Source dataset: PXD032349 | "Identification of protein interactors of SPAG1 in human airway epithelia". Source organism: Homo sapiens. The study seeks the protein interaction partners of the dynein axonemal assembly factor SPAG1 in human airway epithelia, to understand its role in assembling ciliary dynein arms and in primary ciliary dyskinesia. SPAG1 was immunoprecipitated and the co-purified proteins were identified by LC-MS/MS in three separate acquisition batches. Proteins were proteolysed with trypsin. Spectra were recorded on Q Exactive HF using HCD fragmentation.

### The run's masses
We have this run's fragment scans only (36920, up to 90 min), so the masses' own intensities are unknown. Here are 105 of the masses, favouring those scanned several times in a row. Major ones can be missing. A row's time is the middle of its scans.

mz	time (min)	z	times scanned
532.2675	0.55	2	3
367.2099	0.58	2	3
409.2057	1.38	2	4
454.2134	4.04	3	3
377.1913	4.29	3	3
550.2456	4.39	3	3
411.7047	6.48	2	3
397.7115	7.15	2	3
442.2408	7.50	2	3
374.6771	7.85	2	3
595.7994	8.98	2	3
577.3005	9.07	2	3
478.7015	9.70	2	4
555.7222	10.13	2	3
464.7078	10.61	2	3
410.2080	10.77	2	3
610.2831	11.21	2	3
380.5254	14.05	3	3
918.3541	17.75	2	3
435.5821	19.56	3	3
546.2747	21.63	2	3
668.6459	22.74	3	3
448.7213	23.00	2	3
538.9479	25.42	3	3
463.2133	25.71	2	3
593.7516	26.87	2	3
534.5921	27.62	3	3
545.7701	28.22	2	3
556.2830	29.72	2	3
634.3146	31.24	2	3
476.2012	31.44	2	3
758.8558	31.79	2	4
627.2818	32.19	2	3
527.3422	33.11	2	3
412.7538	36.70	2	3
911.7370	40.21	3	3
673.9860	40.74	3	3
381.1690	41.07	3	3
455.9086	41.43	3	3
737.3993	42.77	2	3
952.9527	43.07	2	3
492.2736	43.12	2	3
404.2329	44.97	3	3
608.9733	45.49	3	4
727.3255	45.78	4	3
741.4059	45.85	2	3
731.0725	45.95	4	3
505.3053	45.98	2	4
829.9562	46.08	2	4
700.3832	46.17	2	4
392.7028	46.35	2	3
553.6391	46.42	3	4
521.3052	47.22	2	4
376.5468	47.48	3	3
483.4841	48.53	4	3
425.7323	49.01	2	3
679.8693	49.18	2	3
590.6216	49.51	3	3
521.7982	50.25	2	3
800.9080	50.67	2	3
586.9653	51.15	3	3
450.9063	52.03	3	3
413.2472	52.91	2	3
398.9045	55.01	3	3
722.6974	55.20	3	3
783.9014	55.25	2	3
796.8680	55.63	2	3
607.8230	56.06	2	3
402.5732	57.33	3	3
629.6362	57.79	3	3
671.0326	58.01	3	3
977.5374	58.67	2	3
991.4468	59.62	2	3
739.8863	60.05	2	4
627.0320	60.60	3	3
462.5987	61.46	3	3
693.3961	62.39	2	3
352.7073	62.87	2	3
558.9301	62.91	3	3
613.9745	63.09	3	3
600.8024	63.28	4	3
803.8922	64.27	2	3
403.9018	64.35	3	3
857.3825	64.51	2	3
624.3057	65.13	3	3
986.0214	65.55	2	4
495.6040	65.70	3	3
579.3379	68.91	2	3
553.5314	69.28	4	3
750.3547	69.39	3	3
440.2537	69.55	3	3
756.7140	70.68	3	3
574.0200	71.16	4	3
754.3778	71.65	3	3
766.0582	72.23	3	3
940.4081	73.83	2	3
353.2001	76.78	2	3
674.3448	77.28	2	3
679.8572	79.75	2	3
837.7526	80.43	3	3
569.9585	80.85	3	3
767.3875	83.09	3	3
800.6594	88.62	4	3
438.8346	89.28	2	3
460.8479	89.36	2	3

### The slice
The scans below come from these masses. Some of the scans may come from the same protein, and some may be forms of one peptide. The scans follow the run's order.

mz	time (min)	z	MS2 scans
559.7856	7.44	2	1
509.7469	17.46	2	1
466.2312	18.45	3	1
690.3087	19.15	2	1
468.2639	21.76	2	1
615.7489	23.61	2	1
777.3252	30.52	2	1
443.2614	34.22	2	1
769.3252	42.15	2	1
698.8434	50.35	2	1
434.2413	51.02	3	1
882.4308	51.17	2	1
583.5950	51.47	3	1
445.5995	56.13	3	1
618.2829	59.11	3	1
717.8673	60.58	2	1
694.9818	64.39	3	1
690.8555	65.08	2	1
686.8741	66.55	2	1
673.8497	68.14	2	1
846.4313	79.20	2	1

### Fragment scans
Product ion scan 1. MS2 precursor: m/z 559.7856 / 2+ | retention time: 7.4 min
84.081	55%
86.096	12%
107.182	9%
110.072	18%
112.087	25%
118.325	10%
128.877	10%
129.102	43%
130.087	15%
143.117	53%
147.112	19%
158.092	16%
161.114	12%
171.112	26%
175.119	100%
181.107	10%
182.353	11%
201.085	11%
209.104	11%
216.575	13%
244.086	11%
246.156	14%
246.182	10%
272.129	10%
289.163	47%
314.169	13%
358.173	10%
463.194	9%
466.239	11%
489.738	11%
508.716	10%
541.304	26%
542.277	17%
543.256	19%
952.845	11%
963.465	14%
Annotation: no assignments
Likeliest peptide: unknown

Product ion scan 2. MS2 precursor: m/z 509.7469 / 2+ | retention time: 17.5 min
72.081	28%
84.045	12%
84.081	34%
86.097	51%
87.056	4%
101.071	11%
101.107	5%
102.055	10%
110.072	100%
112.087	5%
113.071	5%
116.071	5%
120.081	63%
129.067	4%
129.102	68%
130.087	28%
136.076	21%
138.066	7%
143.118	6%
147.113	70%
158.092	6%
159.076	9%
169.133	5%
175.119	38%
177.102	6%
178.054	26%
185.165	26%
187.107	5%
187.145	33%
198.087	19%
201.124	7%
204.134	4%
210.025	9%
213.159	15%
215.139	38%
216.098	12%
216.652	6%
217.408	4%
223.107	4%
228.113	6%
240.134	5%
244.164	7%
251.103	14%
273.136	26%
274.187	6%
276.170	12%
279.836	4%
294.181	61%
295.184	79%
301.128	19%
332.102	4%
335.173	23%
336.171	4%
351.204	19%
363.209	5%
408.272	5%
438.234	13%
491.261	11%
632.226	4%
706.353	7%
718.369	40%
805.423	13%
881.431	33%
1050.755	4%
Annotation: 175.119 = y1 | 274.187 = y2 | 718.369 = y6 | 881.431 = y7 | 301.128 = b2 | 632.226 = b5 | 158.092 = y1-NH3 | 273.136 = a2 | 332.102 = internal-GC(+57.02)N | 72.081 = imm V | 86.097 = imm L/I | 87.056 = imm N | 110.072 = imm H | 112.087 = imm R-NH3 | 136.076 = imm Y
Likeliest peptide: HYGC(+57.02)NIVR
Probability: 99%
From: tRNA (guanine(27)-N(2))-dimethyltransferase (TRMT1L, Q7Z2T5)

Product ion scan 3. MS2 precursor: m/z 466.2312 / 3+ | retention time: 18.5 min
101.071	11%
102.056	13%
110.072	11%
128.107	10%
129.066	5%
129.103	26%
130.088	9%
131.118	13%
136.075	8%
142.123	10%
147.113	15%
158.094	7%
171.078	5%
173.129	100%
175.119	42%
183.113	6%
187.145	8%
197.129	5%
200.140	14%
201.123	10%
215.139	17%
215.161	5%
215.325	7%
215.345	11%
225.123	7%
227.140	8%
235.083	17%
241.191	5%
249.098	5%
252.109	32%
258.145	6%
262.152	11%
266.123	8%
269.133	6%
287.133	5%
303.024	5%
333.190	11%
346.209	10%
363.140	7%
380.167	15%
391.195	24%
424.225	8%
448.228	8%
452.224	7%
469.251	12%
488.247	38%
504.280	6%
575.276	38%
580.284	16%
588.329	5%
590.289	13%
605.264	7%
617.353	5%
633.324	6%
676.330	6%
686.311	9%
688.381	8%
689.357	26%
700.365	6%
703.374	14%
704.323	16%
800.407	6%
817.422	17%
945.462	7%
Annotation: 175.119 = y1 | 391.195 = y3 | 488.247 = y4 | 575.276 = y5 | 704.323 = y6 | 945.462 = y8 | 201.123 = b2 | 452.224 = b4 | 580.284 = b5 | 158.094 = y1-NH3 | 287.133 = y2-NH3 | 686.311 = y6-H2O | 183.113 = b2-H2O | 173.129 = a2 | 252.109 = internal-NH | 266.123 = internal-HQ | 380.167 = internal-NHQ | 101.071 = imm Q | 102.056 = imm E | 110.072 = imm H
Likeliest peptide: SINHQIESPSER
Probability: 99%
From: LIM and calponin homology domains-containing protein 1 (LIMCH1, Q9UPQ0)

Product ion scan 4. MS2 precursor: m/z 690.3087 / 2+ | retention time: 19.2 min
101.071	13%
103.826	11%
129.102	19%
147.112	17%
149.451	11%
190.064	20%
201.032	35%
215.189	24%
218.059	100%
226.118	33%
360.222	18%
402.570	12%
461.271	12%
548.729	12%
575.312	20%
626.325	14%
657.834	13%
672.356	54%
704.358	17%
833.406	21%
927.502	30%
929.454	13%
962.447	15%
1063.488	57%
Annotation: 147.112 = y1 | 360.222 = y3 | 461.271 = y4 | 575.312 = y5 | 704.358 = y6 | 833.406 = y7 | 962.447 = y8 | 1063.488 = y9 | 218.059 = b2 | 129.102 = y1-H2O | 190.064 = a2
Likeliest peptide: GC(+57.02)VTEEENTNVK
Probability: 99%
From: Ral GTPase-activating protein subunit alpha-2 (RALGAPA2, Q2PPJ7)

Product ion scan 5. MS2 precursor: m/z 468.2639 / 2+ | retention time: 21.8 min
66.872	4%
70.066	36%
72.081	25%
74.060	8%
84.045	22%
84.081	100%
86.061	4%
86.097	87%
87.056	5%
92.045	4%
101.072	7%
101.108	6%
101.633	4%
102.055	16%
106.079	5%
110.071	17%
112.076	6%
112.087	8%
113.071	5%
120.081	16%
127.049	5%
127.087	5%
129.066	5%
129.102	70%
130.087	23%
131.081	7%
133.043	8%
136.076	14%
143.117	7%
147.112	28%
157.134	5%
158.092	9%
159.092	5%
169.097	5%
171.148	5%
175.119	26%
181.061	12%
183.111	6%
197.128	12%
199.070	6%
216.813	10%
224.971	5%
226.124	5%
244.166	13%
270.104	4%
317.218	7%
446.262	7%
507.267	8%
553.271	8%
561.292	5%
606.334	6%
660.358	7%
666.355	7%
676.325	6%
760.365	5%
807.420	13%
Annotation: 147.112 = y1 | 317.218 = y3 | 446.262 = y4 | 561.292 = y5 | 660.358 = y6 | 807.420 = y7 | 676.325 = b6 | 129.102 = y1-H2O | 130.087 = y1-NH3 | 101.108 = a1 | 72.081 = imm V | 84.045 = imm E-H2O | 84.081 = imm K-NH3 | 86.097 = imm L/I | 102.055 = imm E | 120.081 = imm F
Likeliest peptide: KFVDEGIK
Probability: 99%
From: DNA polymerase beta (POLB, P06746)

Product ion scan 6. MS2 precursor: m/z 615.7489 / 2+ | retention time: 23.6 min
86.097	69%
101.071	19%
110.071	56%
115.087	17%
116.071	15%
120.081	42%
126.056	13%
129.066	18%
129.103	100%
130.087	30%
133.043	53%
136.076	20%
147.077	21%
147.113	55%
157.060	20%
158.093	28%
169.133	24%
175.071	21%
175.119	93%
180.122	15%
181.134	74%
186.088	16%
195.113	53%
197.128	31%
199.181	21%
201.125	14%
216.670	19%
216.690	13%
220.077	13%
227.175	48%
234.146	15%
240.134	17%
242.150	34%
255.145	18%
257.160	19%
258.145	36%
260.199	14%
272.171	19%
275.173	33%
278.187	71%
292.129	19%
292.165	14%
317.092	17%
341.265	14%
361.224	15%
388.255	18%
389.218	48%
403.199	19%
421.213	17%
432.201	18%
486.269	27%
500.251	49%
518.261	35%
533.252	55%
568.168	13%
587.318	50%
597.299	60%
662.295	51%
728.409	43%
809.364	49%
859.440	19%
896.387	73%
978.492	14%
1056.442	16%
Annotation: 175.119 = y1 | 272.171 = y2 | 432.201 = y3 | 533.252 = y4 | 662.295 = y5 | 809.364 = y6 | 896.387 = y7 | 1056.442 = y8 | 175.071 = b2 | 158.093 = y1-NH3 | 255.145 = y2-NH3 | 157.060 = b2-H2O | 317.092 = b3-H2O | 147.077 = a2 | 120.081 = imm F | 133.043 = imm C(cam)
Likeliest peptide: SSC(+57.02)SFETC(+57.02)PR
Probability: 99%
From: Myosin phosphatase Rho-interacting protein (MPRIP, Q6WCQ1)

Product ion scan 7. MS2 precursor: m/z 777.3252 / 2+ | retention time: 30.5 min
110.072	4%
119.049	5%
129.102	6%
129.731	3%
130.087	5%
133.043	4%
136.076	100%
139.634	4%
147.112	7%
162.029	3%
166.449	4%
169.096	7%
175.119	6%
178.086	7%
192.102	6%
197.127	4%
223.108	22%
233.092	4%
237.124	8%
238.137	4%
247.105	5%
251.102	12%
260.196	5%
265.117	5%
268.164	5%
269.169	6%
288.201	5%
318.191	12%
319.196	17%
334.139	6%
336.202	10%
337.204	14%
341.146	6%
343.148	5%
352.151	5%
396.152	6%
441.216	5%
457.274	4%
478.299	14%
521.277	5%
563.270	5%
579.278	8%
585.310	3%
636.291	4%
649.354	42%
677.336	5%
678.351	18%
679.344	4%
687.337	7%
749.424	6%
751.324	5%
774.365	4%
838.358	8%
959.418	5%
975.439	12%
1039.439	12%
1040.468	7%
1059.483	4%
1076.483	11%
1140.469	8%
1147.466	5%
Annotation: 147.112 = y1 | 260.196 = y2 | 521.277 = y4 | 636.291 = y5 | 751.324 = y6 | 838.358 = y7 | 1039.439 = y9 | 1140.469 = y10 | 251.102 = b2 | 129.102 = y1-H2O | 130.087 = y1-NH3 | 457.274 = y4-CH4SO | 774.365 = y7-CH4SO | 975.439 = y9-CH4SO | 1076.483 = y10-CH4SO | 233.092 = b2-H2O | 396.152 = b3-H2O | 223.108 = a2 | 334.139 = internal-SYT-H2O | 352.151 = internal-SYT | 136.076 = imm Y
Likeliest peptide: YSYTSNSDDNM(+15.99)LK
Probability: 99%
From: BTB/POZ domain-containing adapter for CUL3-mediated RhoA degradation protein 3 (KCTD10, Q9H3F6)

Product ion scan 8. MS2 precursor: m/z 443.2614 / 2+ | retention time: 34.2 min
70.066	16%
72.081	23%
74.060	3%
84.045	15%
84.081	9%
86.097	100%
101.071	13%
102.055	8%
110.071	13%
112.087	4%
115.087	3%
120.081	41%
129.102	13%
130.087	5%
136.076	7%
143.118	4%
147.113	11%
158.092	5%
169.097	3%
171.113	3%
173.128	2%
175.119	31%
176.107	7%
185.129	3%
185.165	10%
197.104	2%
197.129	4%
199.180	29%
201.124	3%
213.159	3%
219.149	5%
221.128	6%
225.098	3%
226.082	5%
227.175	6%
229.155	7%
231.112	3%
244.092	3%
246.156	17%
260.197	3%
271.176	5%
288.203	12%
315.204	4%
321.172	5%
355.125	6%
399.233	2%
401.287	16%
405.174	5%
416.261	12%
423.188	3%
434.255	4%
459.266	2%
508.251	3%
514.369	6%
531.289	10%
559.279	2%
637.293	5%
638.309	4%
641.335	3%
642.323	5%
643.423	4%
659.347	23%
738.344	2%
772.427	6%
Annotation: 175.119 = y1 | 288.203 = y2 | 401.287 = y3 | 514.369 = y4 | 158.092 = y1-NH3 | 271.176 = y2-NH3 | 225.098 = b2-H2O | 226.082 = b2-NH3 | 355.125 = b3-NH3 | 101.071 = a1 | 434.255 = parent-H2O++ | 84.045 = imm E-H2O | 86.097 = imm L/I | 102.055 = imm E | 112.087 = imm R-NH3
Likeliest peptide: QNEIILR
Probability: 95%
From: Schlafen family member 5 (SLFN5, Q08AF3)
Likely interfering peptide: LLQDQLR, 2+, precursor 443.26. Ions: 227.175 = b2 | 416.261 = y3 | 531.289 = y4 | 659.347 = y5 | 772.427 = y6

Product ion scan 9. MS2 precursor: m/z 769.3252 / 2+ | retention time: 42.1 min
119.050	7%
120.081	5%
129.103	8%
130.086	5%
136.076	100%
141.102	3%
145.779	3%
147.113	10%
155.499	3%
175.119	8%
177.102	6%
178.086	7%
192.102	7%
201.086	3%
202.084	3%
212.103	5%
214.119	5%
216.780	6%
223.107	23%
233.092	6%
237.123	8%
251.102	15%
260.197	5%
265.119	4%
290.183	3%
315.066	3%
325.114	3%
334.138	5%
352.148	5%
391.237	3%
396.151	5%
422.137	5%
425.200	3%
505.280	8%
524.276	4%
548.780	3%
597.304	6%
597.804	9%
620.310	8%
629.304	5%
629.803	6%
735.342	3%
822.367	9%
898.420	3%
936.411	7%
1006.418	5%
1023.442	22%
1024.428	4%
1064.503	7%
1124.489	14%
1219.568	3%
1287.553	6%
Compared with scan 7, this peptide measures about 16.00 Da lighter. Recurring here: scan 7's b2, y1 and y2. Shifted by that mass: scan 7's y4 to 505.280, y7 to 822.367, y9 to 1023.442, y10 to 1124.489.
Annotation: 147.113 = y1 | 260.197 = y2 | 391.237 = y3 | 505.280 = y4 | 620.310 = y5 | 735.342 = y6 | 822.367 = y7 | 936.411 = y8 | 1023.442 = y9 | 1124.489 = y10 | 1287.553 = y11 | 251.102 = b2 | 129.103 = y1-H2O | 130.086 = y1-NH3 | 1006.418 = y9-NH3 | 233.092 = b2-H2O | 396.151 = b3-H2O | 223.107 = a2 | 202.084 = internal-SN | 237.123 = internal-YT-CO | 265.119 = internal-YT | 334.138 = internal-SYT-H2O | 352.148 = internal-SYT | 136.076 = imm Y
Likeliest peptide: YSYTSNSDDNMLK
Probability: 99%
From: BTB/POZ domain-containing adapter for CUL3-mediated RhoA degradation protein 3 (KCTD10, Q9H3F6)

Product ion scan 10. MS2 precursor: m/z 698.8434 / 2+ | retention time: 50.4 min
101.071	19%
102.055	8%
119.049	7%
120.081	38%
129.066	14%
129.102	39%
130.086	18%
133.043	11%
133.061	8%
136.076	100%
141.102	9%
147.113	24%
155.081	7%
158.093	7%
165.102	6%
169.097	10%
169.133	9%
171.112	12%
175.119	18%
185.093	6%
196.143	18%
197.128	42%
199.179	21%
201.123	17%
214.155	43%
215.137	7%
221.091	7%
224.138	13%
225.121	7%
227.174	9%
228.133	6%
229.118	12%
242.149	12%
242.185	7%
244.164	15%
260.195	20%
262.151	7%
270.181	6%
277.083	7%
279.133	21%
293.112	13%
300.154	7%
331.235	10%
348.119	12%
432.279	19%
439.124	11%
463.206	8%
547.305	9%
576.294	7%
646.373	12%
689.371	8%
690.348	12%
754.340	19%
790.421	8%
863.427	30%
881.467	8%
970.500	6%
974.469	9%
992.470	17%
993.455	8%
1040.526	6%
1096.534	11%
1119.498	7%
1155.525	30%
Annotation: 147.113 = y1 | 260.195 = y2 | 331.235 = y3 | 432.279 = y4 | 547.305 = y5 | 646.373 = y6 | 863.427 = y8 | 992.470 = y9 | 1155.525 = y10 | 242.149 = b2 | 129.102 = y1-H2O | 130.086 = y1-NH3 | 242.185 = y2-H2O | 974.469 = y9-H2O | 224.138 = b2-H2O | 225.121 = b2-NH3 | 101.071 = a1 | 214.155 = a2 | 293.112 = internal-YE | 102.055 = imm E | 133.043 = imm C(cam) | 136.076 = imm Y
Likeliest peptide: QLYEGC(+57.02)VDTALK
Probability: 99%
From: WD repeat-containing protein 35 (WDR35, Q9P2L0)

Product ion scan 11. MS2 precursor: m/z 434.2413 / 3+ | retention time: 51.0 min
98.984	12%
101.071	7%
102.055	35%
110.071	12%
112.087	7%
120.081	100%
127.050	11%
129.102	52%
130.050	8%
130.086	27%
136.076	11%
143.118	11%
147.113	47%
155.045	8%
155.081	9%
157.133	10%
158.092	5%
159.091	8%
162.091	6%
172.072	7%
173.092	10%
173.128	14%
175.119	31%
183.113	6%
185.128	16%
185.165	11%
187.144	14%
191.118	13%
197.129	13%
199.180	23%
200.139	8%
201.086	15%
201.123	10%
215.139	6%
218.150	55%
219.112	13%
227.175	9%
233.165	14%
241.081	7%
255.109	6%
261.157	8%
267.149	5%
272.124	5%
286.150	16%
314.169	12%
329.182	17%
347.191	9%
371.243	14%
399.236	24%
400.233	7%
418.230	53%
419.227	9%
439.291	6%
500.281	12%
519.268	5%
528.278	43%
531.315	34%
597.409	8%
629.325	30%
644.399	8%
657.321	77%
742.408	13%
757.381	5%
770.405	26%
Annotation: 147.113 = y1 | 218.150 = y2 | 347.191 = y3 | 418.230 = y4 | 531.315 = y5 | 644.399 = y6 | 286.150 = b2 | 399.236 = b3 | 528.278 = b4 | 657.321 = b5 | 770.405 = b6 | 129.102 = y1-H2O | 130.086 = y1-NH3 | 200.139 = y2-H2O | 201.123 = y2-NH3 | 329.182 = y3-H2O | 191.118 = b3-H2O++ | 371.243 = a3 | 500.281 = a4 | 629.325 = a5 | 742.408 = a6 | 157.133 = internal-LA-CO | 173.092 = internal-AE-CO | 185.128 = internal-LA | 199.180 = internal-LL-CO | 201.086 = internal-AE | 227.175 = internal-LL | 272.124 = internal-AEA | 314.169 = internal-LAE | 102.055 = imm E | 112.087 = imm R-NH3
Likeliest peptide: REIEELLAEAK
Probability: 99%
From: BTB/POZ domain-containing adapter for CUL3-mediated RhoA degradation protein 3 (KCTD10, Q9H3F6)

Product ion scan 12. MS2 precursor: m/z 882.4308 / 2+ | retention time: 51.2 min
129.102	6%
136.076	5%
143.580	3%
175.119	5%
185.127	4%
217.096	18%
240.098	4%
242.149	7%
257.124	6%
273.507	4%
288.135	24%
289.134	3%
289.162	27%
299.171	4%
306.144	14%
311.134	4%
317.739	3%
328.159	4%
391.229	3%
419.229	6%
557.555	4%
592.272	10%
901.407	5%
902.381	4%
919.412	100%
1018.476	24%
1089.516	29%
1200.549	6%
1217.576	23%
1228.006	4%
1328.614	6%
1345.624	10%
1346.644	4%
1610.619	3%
Annotation: 175.119 = y1 | 289.162 = y2 | 592.272 = y5 | 919.412 = y8 | 1018.476 = y9 | 1089.516 = y10 | 1217.576 = y11 | 1345.624 = y12 | 306.144 = b3 | 419.229 = b4 | 901.407 = y8-H2O | 902.381 = y8-NH3 | 1200.549 = y11-NH3 | 1328.614 = y12-NH3 | 217.096 = b2-H2O | 288.135 = b3-H2O | 185.127 = internal-AL | 242.149 = internal-LQ | 257.124 = internal-QQ | 299.171 = internal-QAV | 328.159 = internal-QQA
Likeliest peptide: FSALQQAVPTESTDNR
Probability: 99%
From: Eukaryotic translation initiation factor 4 gamma 1 (EIF4G1, Q04637)

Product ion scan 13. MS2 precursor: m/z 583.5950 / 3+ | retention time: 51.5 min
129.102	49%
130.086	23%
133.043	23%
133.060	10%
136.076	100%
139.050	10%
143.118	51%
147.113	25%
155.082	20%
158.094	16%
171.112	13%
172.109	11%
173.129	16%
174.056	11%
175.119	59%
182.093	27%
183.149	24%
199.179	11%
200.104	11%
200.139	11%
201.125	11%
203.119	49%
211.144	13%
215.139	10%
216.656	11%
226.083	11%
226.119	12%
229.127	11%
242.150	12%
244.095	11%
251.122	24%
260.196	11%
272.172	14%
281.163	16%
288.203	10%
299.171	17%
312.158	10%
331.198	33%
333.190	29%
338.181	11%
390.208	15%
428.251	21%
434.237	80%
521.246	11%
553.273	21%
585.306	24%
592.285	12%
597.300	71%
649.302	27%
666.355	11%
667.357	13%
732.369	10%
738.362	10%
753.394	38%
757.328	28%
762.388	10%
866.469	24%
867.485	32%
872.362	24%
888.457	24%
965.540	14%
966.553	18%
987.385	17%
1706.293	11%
Annotation: 175.119 = y1 | 333.190 = y3 | 434.237 = y4 | 597.300 = y5 | 757.328 = y6 | 872.362 = y7 | 987.385 = y8 | 521.246 = b4 | 592.285 = b5 | 649.302 = b6 | 762.388 = b7 | 158.094 = y1-NH3 | 229.127 = y2-NH3 | 585.306 = b6-CH4SO | 199.179 = a2 | 242.150 = internal-AGI | 133.043 = imm C(cam) | 136.076 = imm Y
Likeliest peptide: LLM(+15.99)M(+15.99)AGIDDC(+57.02)YTSAR
Probability: 99%
From: Small ribosomal subunit protein uS5 (RPS2, P15880)

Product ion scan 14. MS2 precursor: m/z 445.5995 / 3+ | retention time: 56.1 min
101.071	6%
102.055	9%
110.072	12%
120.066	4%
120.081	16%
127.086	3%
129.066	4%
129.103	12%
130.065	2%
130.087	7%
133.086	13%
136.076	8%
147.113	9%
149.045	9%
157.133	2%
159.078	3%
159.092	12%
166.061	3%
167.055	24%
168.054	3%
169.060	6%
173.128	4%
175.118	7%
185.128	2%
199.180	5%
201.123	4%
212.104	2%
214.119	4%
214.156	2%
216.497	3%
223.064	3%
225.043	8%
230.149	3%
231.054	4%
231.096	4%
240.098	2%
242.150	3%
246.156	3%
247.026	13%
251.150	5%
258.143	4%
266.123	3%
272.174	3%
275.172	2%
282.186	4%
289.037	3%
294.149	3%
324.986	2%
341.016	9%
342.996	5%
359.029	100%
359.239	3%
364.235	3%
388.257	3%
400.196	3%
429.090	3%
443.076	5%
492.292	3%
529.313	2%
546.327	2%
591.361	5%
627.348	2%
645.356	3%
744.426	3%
Annotation: 147.113 = y1 | 275.172 = y2 | 388.257 = y3 | 645.356 = y5 | 744.426 = y6 | 364.235 = b3 | 492.292 = b4 | 591.361 = b5 | 129.103 = y1-H2O | 130.087 = y1-NH3 | 258.143 = y2-NH3 | 627.348 = y5-H2O | 199.180 = a2 | 101.071 = imm Q | 102.055 = imm E | 110.072 = imm H
Likeliest peptide: LLHQVVEQLQK
Probability: 90%
From: DNA polymerase beta (POLB, P06746)

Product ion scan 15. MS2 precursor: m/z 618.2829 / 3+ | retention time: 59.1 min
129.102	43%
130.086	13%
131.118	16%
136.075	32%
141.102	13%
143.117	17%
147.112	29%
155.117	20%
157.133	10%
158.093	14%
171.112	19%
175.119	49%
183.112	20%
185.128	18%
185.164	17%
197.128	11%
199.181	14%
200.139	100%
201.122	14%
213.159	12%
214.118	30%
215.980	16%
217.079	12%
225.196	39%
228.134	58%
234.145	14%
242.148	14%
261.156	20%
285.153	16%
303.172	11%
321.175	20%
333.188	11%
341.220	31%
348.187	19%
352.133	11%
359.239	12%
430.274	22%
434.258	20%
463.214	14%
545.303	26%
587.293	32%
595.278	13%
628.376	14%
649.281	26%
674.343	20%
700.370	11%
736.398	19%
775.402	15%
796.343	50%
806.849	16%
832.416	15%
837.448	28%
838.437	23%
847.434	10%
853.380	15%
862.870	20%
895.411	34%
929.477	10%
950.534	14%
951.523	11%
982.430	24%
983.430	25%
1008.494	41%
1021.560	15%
Annotation: 175.119 = y1 | 359.239 = y3 | 430.274 = y4 | 545.303 = y5 | 674.343 = y6 | 775.402 = y7 | 832.416 = y8 | 929.477 = y9 | 853.380 = y17++ | 352.133 = b3 | 158.093 = y1-NH3
Likeliest peptide: FGM(+15.99)LDATDGPGTEDAALR
Probability: 90%
From: Myosin phosphatase Rho-interacting protein (MPRIP, Q6WCQ1)

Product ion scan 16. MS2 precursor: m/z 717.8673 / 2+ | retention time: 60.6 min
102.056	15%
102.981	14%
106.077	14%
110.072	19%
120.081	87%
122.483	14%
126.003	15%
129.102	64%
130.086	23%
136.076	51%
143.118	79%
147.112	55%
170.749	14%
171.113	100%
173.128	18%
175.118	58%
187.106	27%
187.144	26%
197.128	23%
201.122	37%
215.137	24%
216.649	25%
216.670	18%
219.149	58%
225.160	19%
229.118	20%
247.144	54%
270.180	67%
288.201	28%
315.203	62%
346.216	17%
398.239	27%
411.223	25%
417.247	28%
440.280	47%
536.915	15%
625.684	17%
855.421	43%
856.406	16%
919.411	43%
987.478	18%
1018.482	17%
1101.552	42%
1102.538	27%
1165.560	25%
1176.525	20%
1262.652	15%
Annotation: 147.112 = y1 | 315.203 = y3 | 919.411 = y8 | 1018.482 = y9 | 1165.560 = y10 | 171.113 = b2 | 270.180 = b3 | 417.247 = b4 | 129.102 = y1-H2O | 130.086 = y1-NH3 | 201.122 = y2-NH3 | 398.239 = y4-CH4SO | 855.421 = y8-CH4SO | 1101.552 = y10-CH4SO | 143.118 = a2 | 219.149 = internal-VF-CO | 229.118 = internal-DL | 247.144 = internal-VF | 120.081 = imm F
Likeliest peptide: AVVFVDDLNM(+15.99)PAK
Probability: 99%
From: Dynein axonemal heavy chain 3 (DNAH3, Q8TD57)

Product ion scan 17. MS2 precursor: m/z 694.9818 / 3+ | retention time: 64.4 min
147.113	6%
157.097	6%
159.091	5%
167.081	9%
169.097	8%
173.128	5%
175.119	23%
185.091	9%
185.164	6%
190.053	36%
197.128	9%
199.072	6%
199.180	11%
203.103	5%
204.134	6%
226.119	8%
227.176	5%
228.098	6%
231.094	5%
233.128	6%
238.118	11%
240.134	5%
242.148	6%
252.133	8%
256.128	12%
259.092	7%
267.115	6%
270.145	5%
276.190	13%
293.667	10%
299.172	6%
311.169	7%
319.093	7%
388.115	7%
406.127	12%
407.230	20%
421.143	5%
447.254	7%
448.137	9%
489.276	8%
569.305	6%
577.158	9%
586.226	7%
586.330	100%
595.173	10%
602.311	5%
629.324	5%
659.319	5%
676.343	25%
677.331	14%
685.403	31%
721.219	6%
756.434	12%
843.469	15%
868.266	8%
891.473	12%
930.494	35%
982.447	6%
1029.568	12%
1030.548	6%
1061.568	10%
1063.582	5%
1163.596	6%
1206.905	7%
Annotation: 175.119 = y1 | 489.276 = y5 | 586.330 = y6 | 293.667 = y6++ | 685.403 = y7 | 756.434 = y8 | 843.469 = y9 | 930.494 = y10 | 1029.568 = y11 | 190.053 = b1 | 319.093 = b2 | 448.137 = b3 | 595.173 = b4 | 868.266 = b7 | 569.305 = y6-NH3 | 577.158 = b4-H2O | 721.219 = b6-H2O | 169.097 = internal-PA | 197.128 = internal-VP | 240.134 = internal-PAA | 259.092 = internal-EE | 311.169 = internal-PAAA | 388.115 = internal-EEM(+15.99)-H2O | 406.127 = internal-EEM(+15.99)
Likeliest peptide: (+42.01)-M(+15.99)EEM(+15.99)SGESVVSSAVPAAATR
Probability: 99%
From: BTB/POZ domain-containing adapter for CUL3-mediated RhoA degradation protein 3 (KCTD10, Q9H3F6)

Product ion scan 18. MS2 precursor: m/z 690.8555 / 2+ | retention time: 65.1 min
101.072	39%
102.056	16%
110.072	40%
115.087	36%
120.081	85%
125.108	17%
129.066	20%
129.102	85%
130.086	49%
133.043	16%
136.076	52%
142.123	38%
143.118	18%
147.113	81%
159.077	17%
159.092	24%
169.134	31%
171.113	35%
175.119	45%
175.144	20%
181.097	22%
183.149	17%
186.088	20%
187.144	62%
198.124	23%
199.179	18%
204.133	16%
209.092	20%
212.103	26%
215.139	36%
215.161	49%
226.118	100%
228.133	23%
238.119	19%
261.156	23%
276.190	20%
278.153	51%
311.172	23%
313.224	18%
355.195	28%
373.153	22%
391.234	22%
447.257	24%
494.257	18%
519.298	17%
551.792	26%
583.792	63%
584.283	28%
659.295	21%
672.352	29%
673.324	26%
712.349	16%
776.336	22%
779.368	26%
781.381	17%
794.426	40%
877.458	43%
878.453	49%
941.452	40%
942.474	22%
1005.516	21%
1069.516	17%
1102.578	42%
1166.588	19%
Annotation: 147.113 = y1 | 278.153 = y2 | 391.234 = y3 | 519.298 = y4 | 794.426 = y6 | 941.452 = y7 | 1069.516 = y8 | 1166.588 = y9 | 583.792 = y9++ | 215.139 = b2 | 129.102 = y1-H2O | 130.086 = y1-NH3 | 877.458 = y7-CH4SO | 1005.516 = y8-CH4SO | 1102.578 = y9-CH4SO | 551.792 = y9-CH4SO++ | 187.144 = a2 | 373.153 = internal-PQM(+15.99) | 776.336 = internal-PQM(+15.99)FQQ | 101.072 = imm Q | 120.081 = imm F
Likeliest peptide: LTPQM(+15.99)FQQLMK
Probability: 99%
From: Eukaryotic translation initiation factor 4 gamma 1 (EIF4G1, Q04637)

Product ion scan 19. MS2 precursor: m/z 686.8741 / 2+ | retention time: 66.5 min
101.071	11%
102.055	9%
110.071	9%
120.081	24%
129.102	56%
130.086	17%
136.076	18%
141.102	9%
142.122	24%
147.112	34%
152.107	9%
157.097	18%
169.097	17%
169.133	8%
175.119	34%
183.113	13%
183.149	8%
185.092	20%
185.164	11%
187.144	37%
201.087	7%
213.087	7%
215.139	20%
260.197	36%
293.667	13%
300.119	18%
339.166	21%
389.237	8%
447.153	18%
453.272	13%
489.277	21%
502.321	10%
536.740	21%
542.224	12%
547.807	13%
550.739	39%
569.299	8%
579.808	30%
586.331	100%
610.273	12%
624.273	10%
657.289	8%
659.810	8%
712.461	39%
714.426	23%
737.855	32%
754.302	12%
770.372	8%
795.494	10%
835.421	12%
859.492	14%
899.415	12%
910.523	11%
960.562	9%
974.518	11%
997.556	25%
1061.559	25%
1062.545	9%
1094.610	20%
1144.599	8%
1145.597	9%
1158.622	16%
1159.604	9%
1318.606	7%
Annotation: 147.112 = y1 | 260.197 = y2 | 389.237 = y3 | 502.321 = y4 | 712.461 = y6 | 859.492 = y7 | 974.518 = y8 | 1061.559 = y9 | 1158.622 = y10 | 579.808 = y10++ | 215.139 = b2 | 129.102 = y1-H2O | 130.086 = y1-NH3 | 795.494 = y7-CH4SO | 910.523 = y8-CH4SO | 997.556 = y9-CH4SO | 1094.610 = y10-CH4SO | 547.807 = y10-CH4SO++ | 187.144 = a2 | 300.119 = internal-PSD | 447.153 = internal-PSDM(+15.99) | 453.272 = internal-PLLE | 657.289 = internal-PSDM(+15.99)PL | 102.055 = imm E
Likeliest peptide: LTPSDM(+15.99)PLLELK
Probability: 99%
From: Activating signal cointegrator 1 complex subunit 2 (ASCC2, Q9H1I8)

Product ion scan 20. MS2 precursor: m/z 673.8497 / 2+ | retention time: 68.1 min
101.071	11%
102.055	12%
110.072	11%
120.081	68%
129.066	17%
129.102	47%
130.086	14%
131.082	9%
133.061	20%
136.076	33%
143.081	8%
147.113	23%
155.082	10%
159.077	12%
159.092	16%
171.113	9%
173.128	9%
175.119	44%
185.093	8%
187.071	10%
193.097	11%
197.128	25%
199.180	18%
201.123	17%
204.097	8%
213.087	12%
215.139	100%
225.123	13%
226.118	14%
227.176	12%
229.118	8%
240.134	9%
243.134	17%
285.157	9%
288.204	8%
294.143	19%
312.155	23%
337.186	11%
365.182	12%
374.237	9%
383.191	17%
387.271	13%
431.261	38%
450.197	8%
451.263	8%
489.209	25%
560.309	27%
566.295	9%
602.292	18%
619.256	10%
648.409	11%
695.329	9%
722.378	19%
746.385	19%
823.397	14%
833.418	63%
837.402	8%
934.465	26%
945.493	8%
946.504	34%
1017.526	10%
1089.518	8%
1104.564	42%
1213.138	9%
Annotation: 147.113 = y1 | 374.237 = y4 | 431.261 = y5 | 560.309 = y6 | 746.385 = y7 | 833.418 = y8 | 946.504 = y9 | 1017.526 = y10 | 1104.564 = y11 | 243.134 = b2 | 129.102 = y1-H2O | 130.086 = y1-NH3 | 365.182 = y7-NH3++ | 225.123 = b2-H2O | 312.155 = b3-H2O | 383.191 = b4-H2O | 102.055 = a1 | 215.139 = a2 | 131.082 = internal-SA-CO | 159.077 = internal-SA | 171.113 = internal-GL | 173.128 = internal-IS-CO | 187.071 = internal-EG | 201.123 = internal-IS | 285.157 = internal-GGGL | 159.092 = imm W
Likeliest peptide: EISALSWEGGGLK
Probability: 99%
From: WD repeat-containing protein 35 (WDR35, Q9P2L0)

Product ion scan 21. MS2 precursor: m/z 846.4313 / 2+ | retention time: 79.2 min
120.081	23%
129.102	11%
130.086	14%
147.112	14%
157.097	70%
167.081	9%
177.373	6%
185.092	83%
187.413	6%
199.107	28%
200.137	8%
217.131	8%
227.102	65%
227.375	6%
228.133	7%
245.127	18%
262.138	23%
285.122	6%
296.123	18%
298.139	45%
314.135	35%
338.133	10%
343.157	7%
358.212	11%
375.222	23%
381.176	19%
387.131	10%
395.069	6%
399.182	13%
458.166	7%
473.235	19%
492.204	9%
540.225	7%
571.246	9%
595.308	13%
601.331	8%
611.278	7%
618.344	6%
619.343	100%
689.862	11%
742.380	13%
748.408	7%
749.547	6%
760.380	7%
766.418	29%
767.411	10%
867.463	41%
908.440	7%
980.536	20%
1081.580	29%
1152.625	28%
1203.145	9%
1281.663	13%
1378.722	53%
Annotation: 147.112 = y1 | 262.138 = y2 | 375.222 = y3 | 619.343 = y5 | 766.418 = y6 | 867.463 = y7 | 980.536 = y8 | 1081.580 = y9 | 1152.625 = y10 | 1281.663 = y11 | 1378.722 = y12 | 689.862 = y12++ | 185.092 = b2 | 314.135 = b3 | 540.225 = b5 | 611.278 = b6 | 129.102 = y1-H2O | 130.086 = y1-NH3 | 601.331 = y5-H2O | 748.408 = y6-H2O | 167.081 = b2-H2O | 296.123 = b3-H2O | 908.440 = b9-H2O | 157.097 = a2 | 199.107 = internal-PE-CO | 217.131 = internal-FP-CO | 227.102 = internal-PE | 245.127 = internal-FP | 298.139 = internal-PEA | 358.212 = internal-PFL | 473.235 = internal-PFLD | 120.081 = imm F
Likeliest peptide: SPEPEATLTFPFLDK
Probability: 99%
From: LIM and calponin homology domains-containing protein 1 (LIMCH1, Q9UPQ0)

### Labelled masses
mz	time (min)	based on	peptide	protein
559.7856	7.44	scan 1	unknown	-
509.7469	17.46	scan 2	HYGC(+57.02)NIVR	TRMT1L
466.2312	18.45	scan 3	SINHQIESPSER	LIMCH1
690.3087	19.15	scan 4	GC(+57.02)VTEEENTNVK	RALGAPA2
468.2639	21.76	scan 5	KFVDEGIK	POLB
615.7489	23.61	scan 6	SSC(+57.02)SFETC(+57.02)PR	MPRIP
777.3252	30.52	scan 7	YSYTSNSDDNM(+15.99)LK	KCTD10
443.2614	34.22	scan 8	QNEIILR	SLFN5
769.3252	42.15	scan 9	YSYTSNSDDNMLK	KCTD10
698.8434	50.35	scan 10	QLYEGC(+57.02)VDTALK	WDR35
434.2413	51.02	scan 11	REIEELLAEAK	KCTD10
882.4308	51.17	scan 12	FSALQQAVPTESTDNR	EIF4G1
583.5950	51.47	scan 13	LLM(+15.99)M(+15.99)AGIDDC(+57.02)YTSAR	RPS2
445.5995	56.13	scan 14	LLHQVVEQLQK	POLB
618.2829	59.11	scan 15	FGM(+15.99)LDATDGPGTEDAALR	MPRIP
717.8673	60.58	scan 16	AVVFVDDLNM(+15.99)PAK	DNAH3
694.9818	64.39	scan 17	(+42.01)-M(+15.99)EEM(+15.99)SGESVVSSAVPAAATR	KCTD10
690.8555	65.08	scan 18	LTPQM(+15.99)FQQLMK	EIF4G1
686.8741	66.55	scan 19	LTPSDM(+15.99)PLLELK	ASCC2
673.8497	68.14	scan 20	EISALSWEGGGLK	WDR35
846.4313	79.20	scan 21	SPEPEATLTFPFLDK	LIMCH1

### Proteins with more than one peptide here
- Scans 3 and 21: 2 peptides of LIM and calponin homology domains-containing protein 1 (LIMCH1, Q9UPQ0). These scans cover residues 718-732 and 966-977 of its 1083 residues.
- Scans 5 and 14: 2 peptides of DNA polymerase beta (POLB, P06746). These scans cover residues 113-120 and 210-220 of its 335 residues.
- Scans 6 and 15: 2 peptides of Myosin phosphatase Rho-interacting protein (MPRIP, Q6WCQ1). These scans cover residues 501-510 and 596-613 of its 1025 residues.
- Scans 7, 9, 11 and 17: 3 peptides of BTB/POZ domain-containing adapter for CUL3-mediated RhoA degradation protein 3 (KCTD10, Q9H3F6). These scans cover residues 1-20, 103-113 and 172-184 of its 313 residues.
- Scans 10 and 20: 2 peptides of WD repeat-containing protein 35 (WDR35, Q9P2L0). These scans cover residues 305-317 and 1039-1050 of its 1181 residues.
- Scans 12 and 18: 2 peptides of Eukaryotic translation initiation factor 4 gamma 1 (EIF4G1, Q04637). These scans cover residues 771-781 and 1123-1138 of its 1599 residues.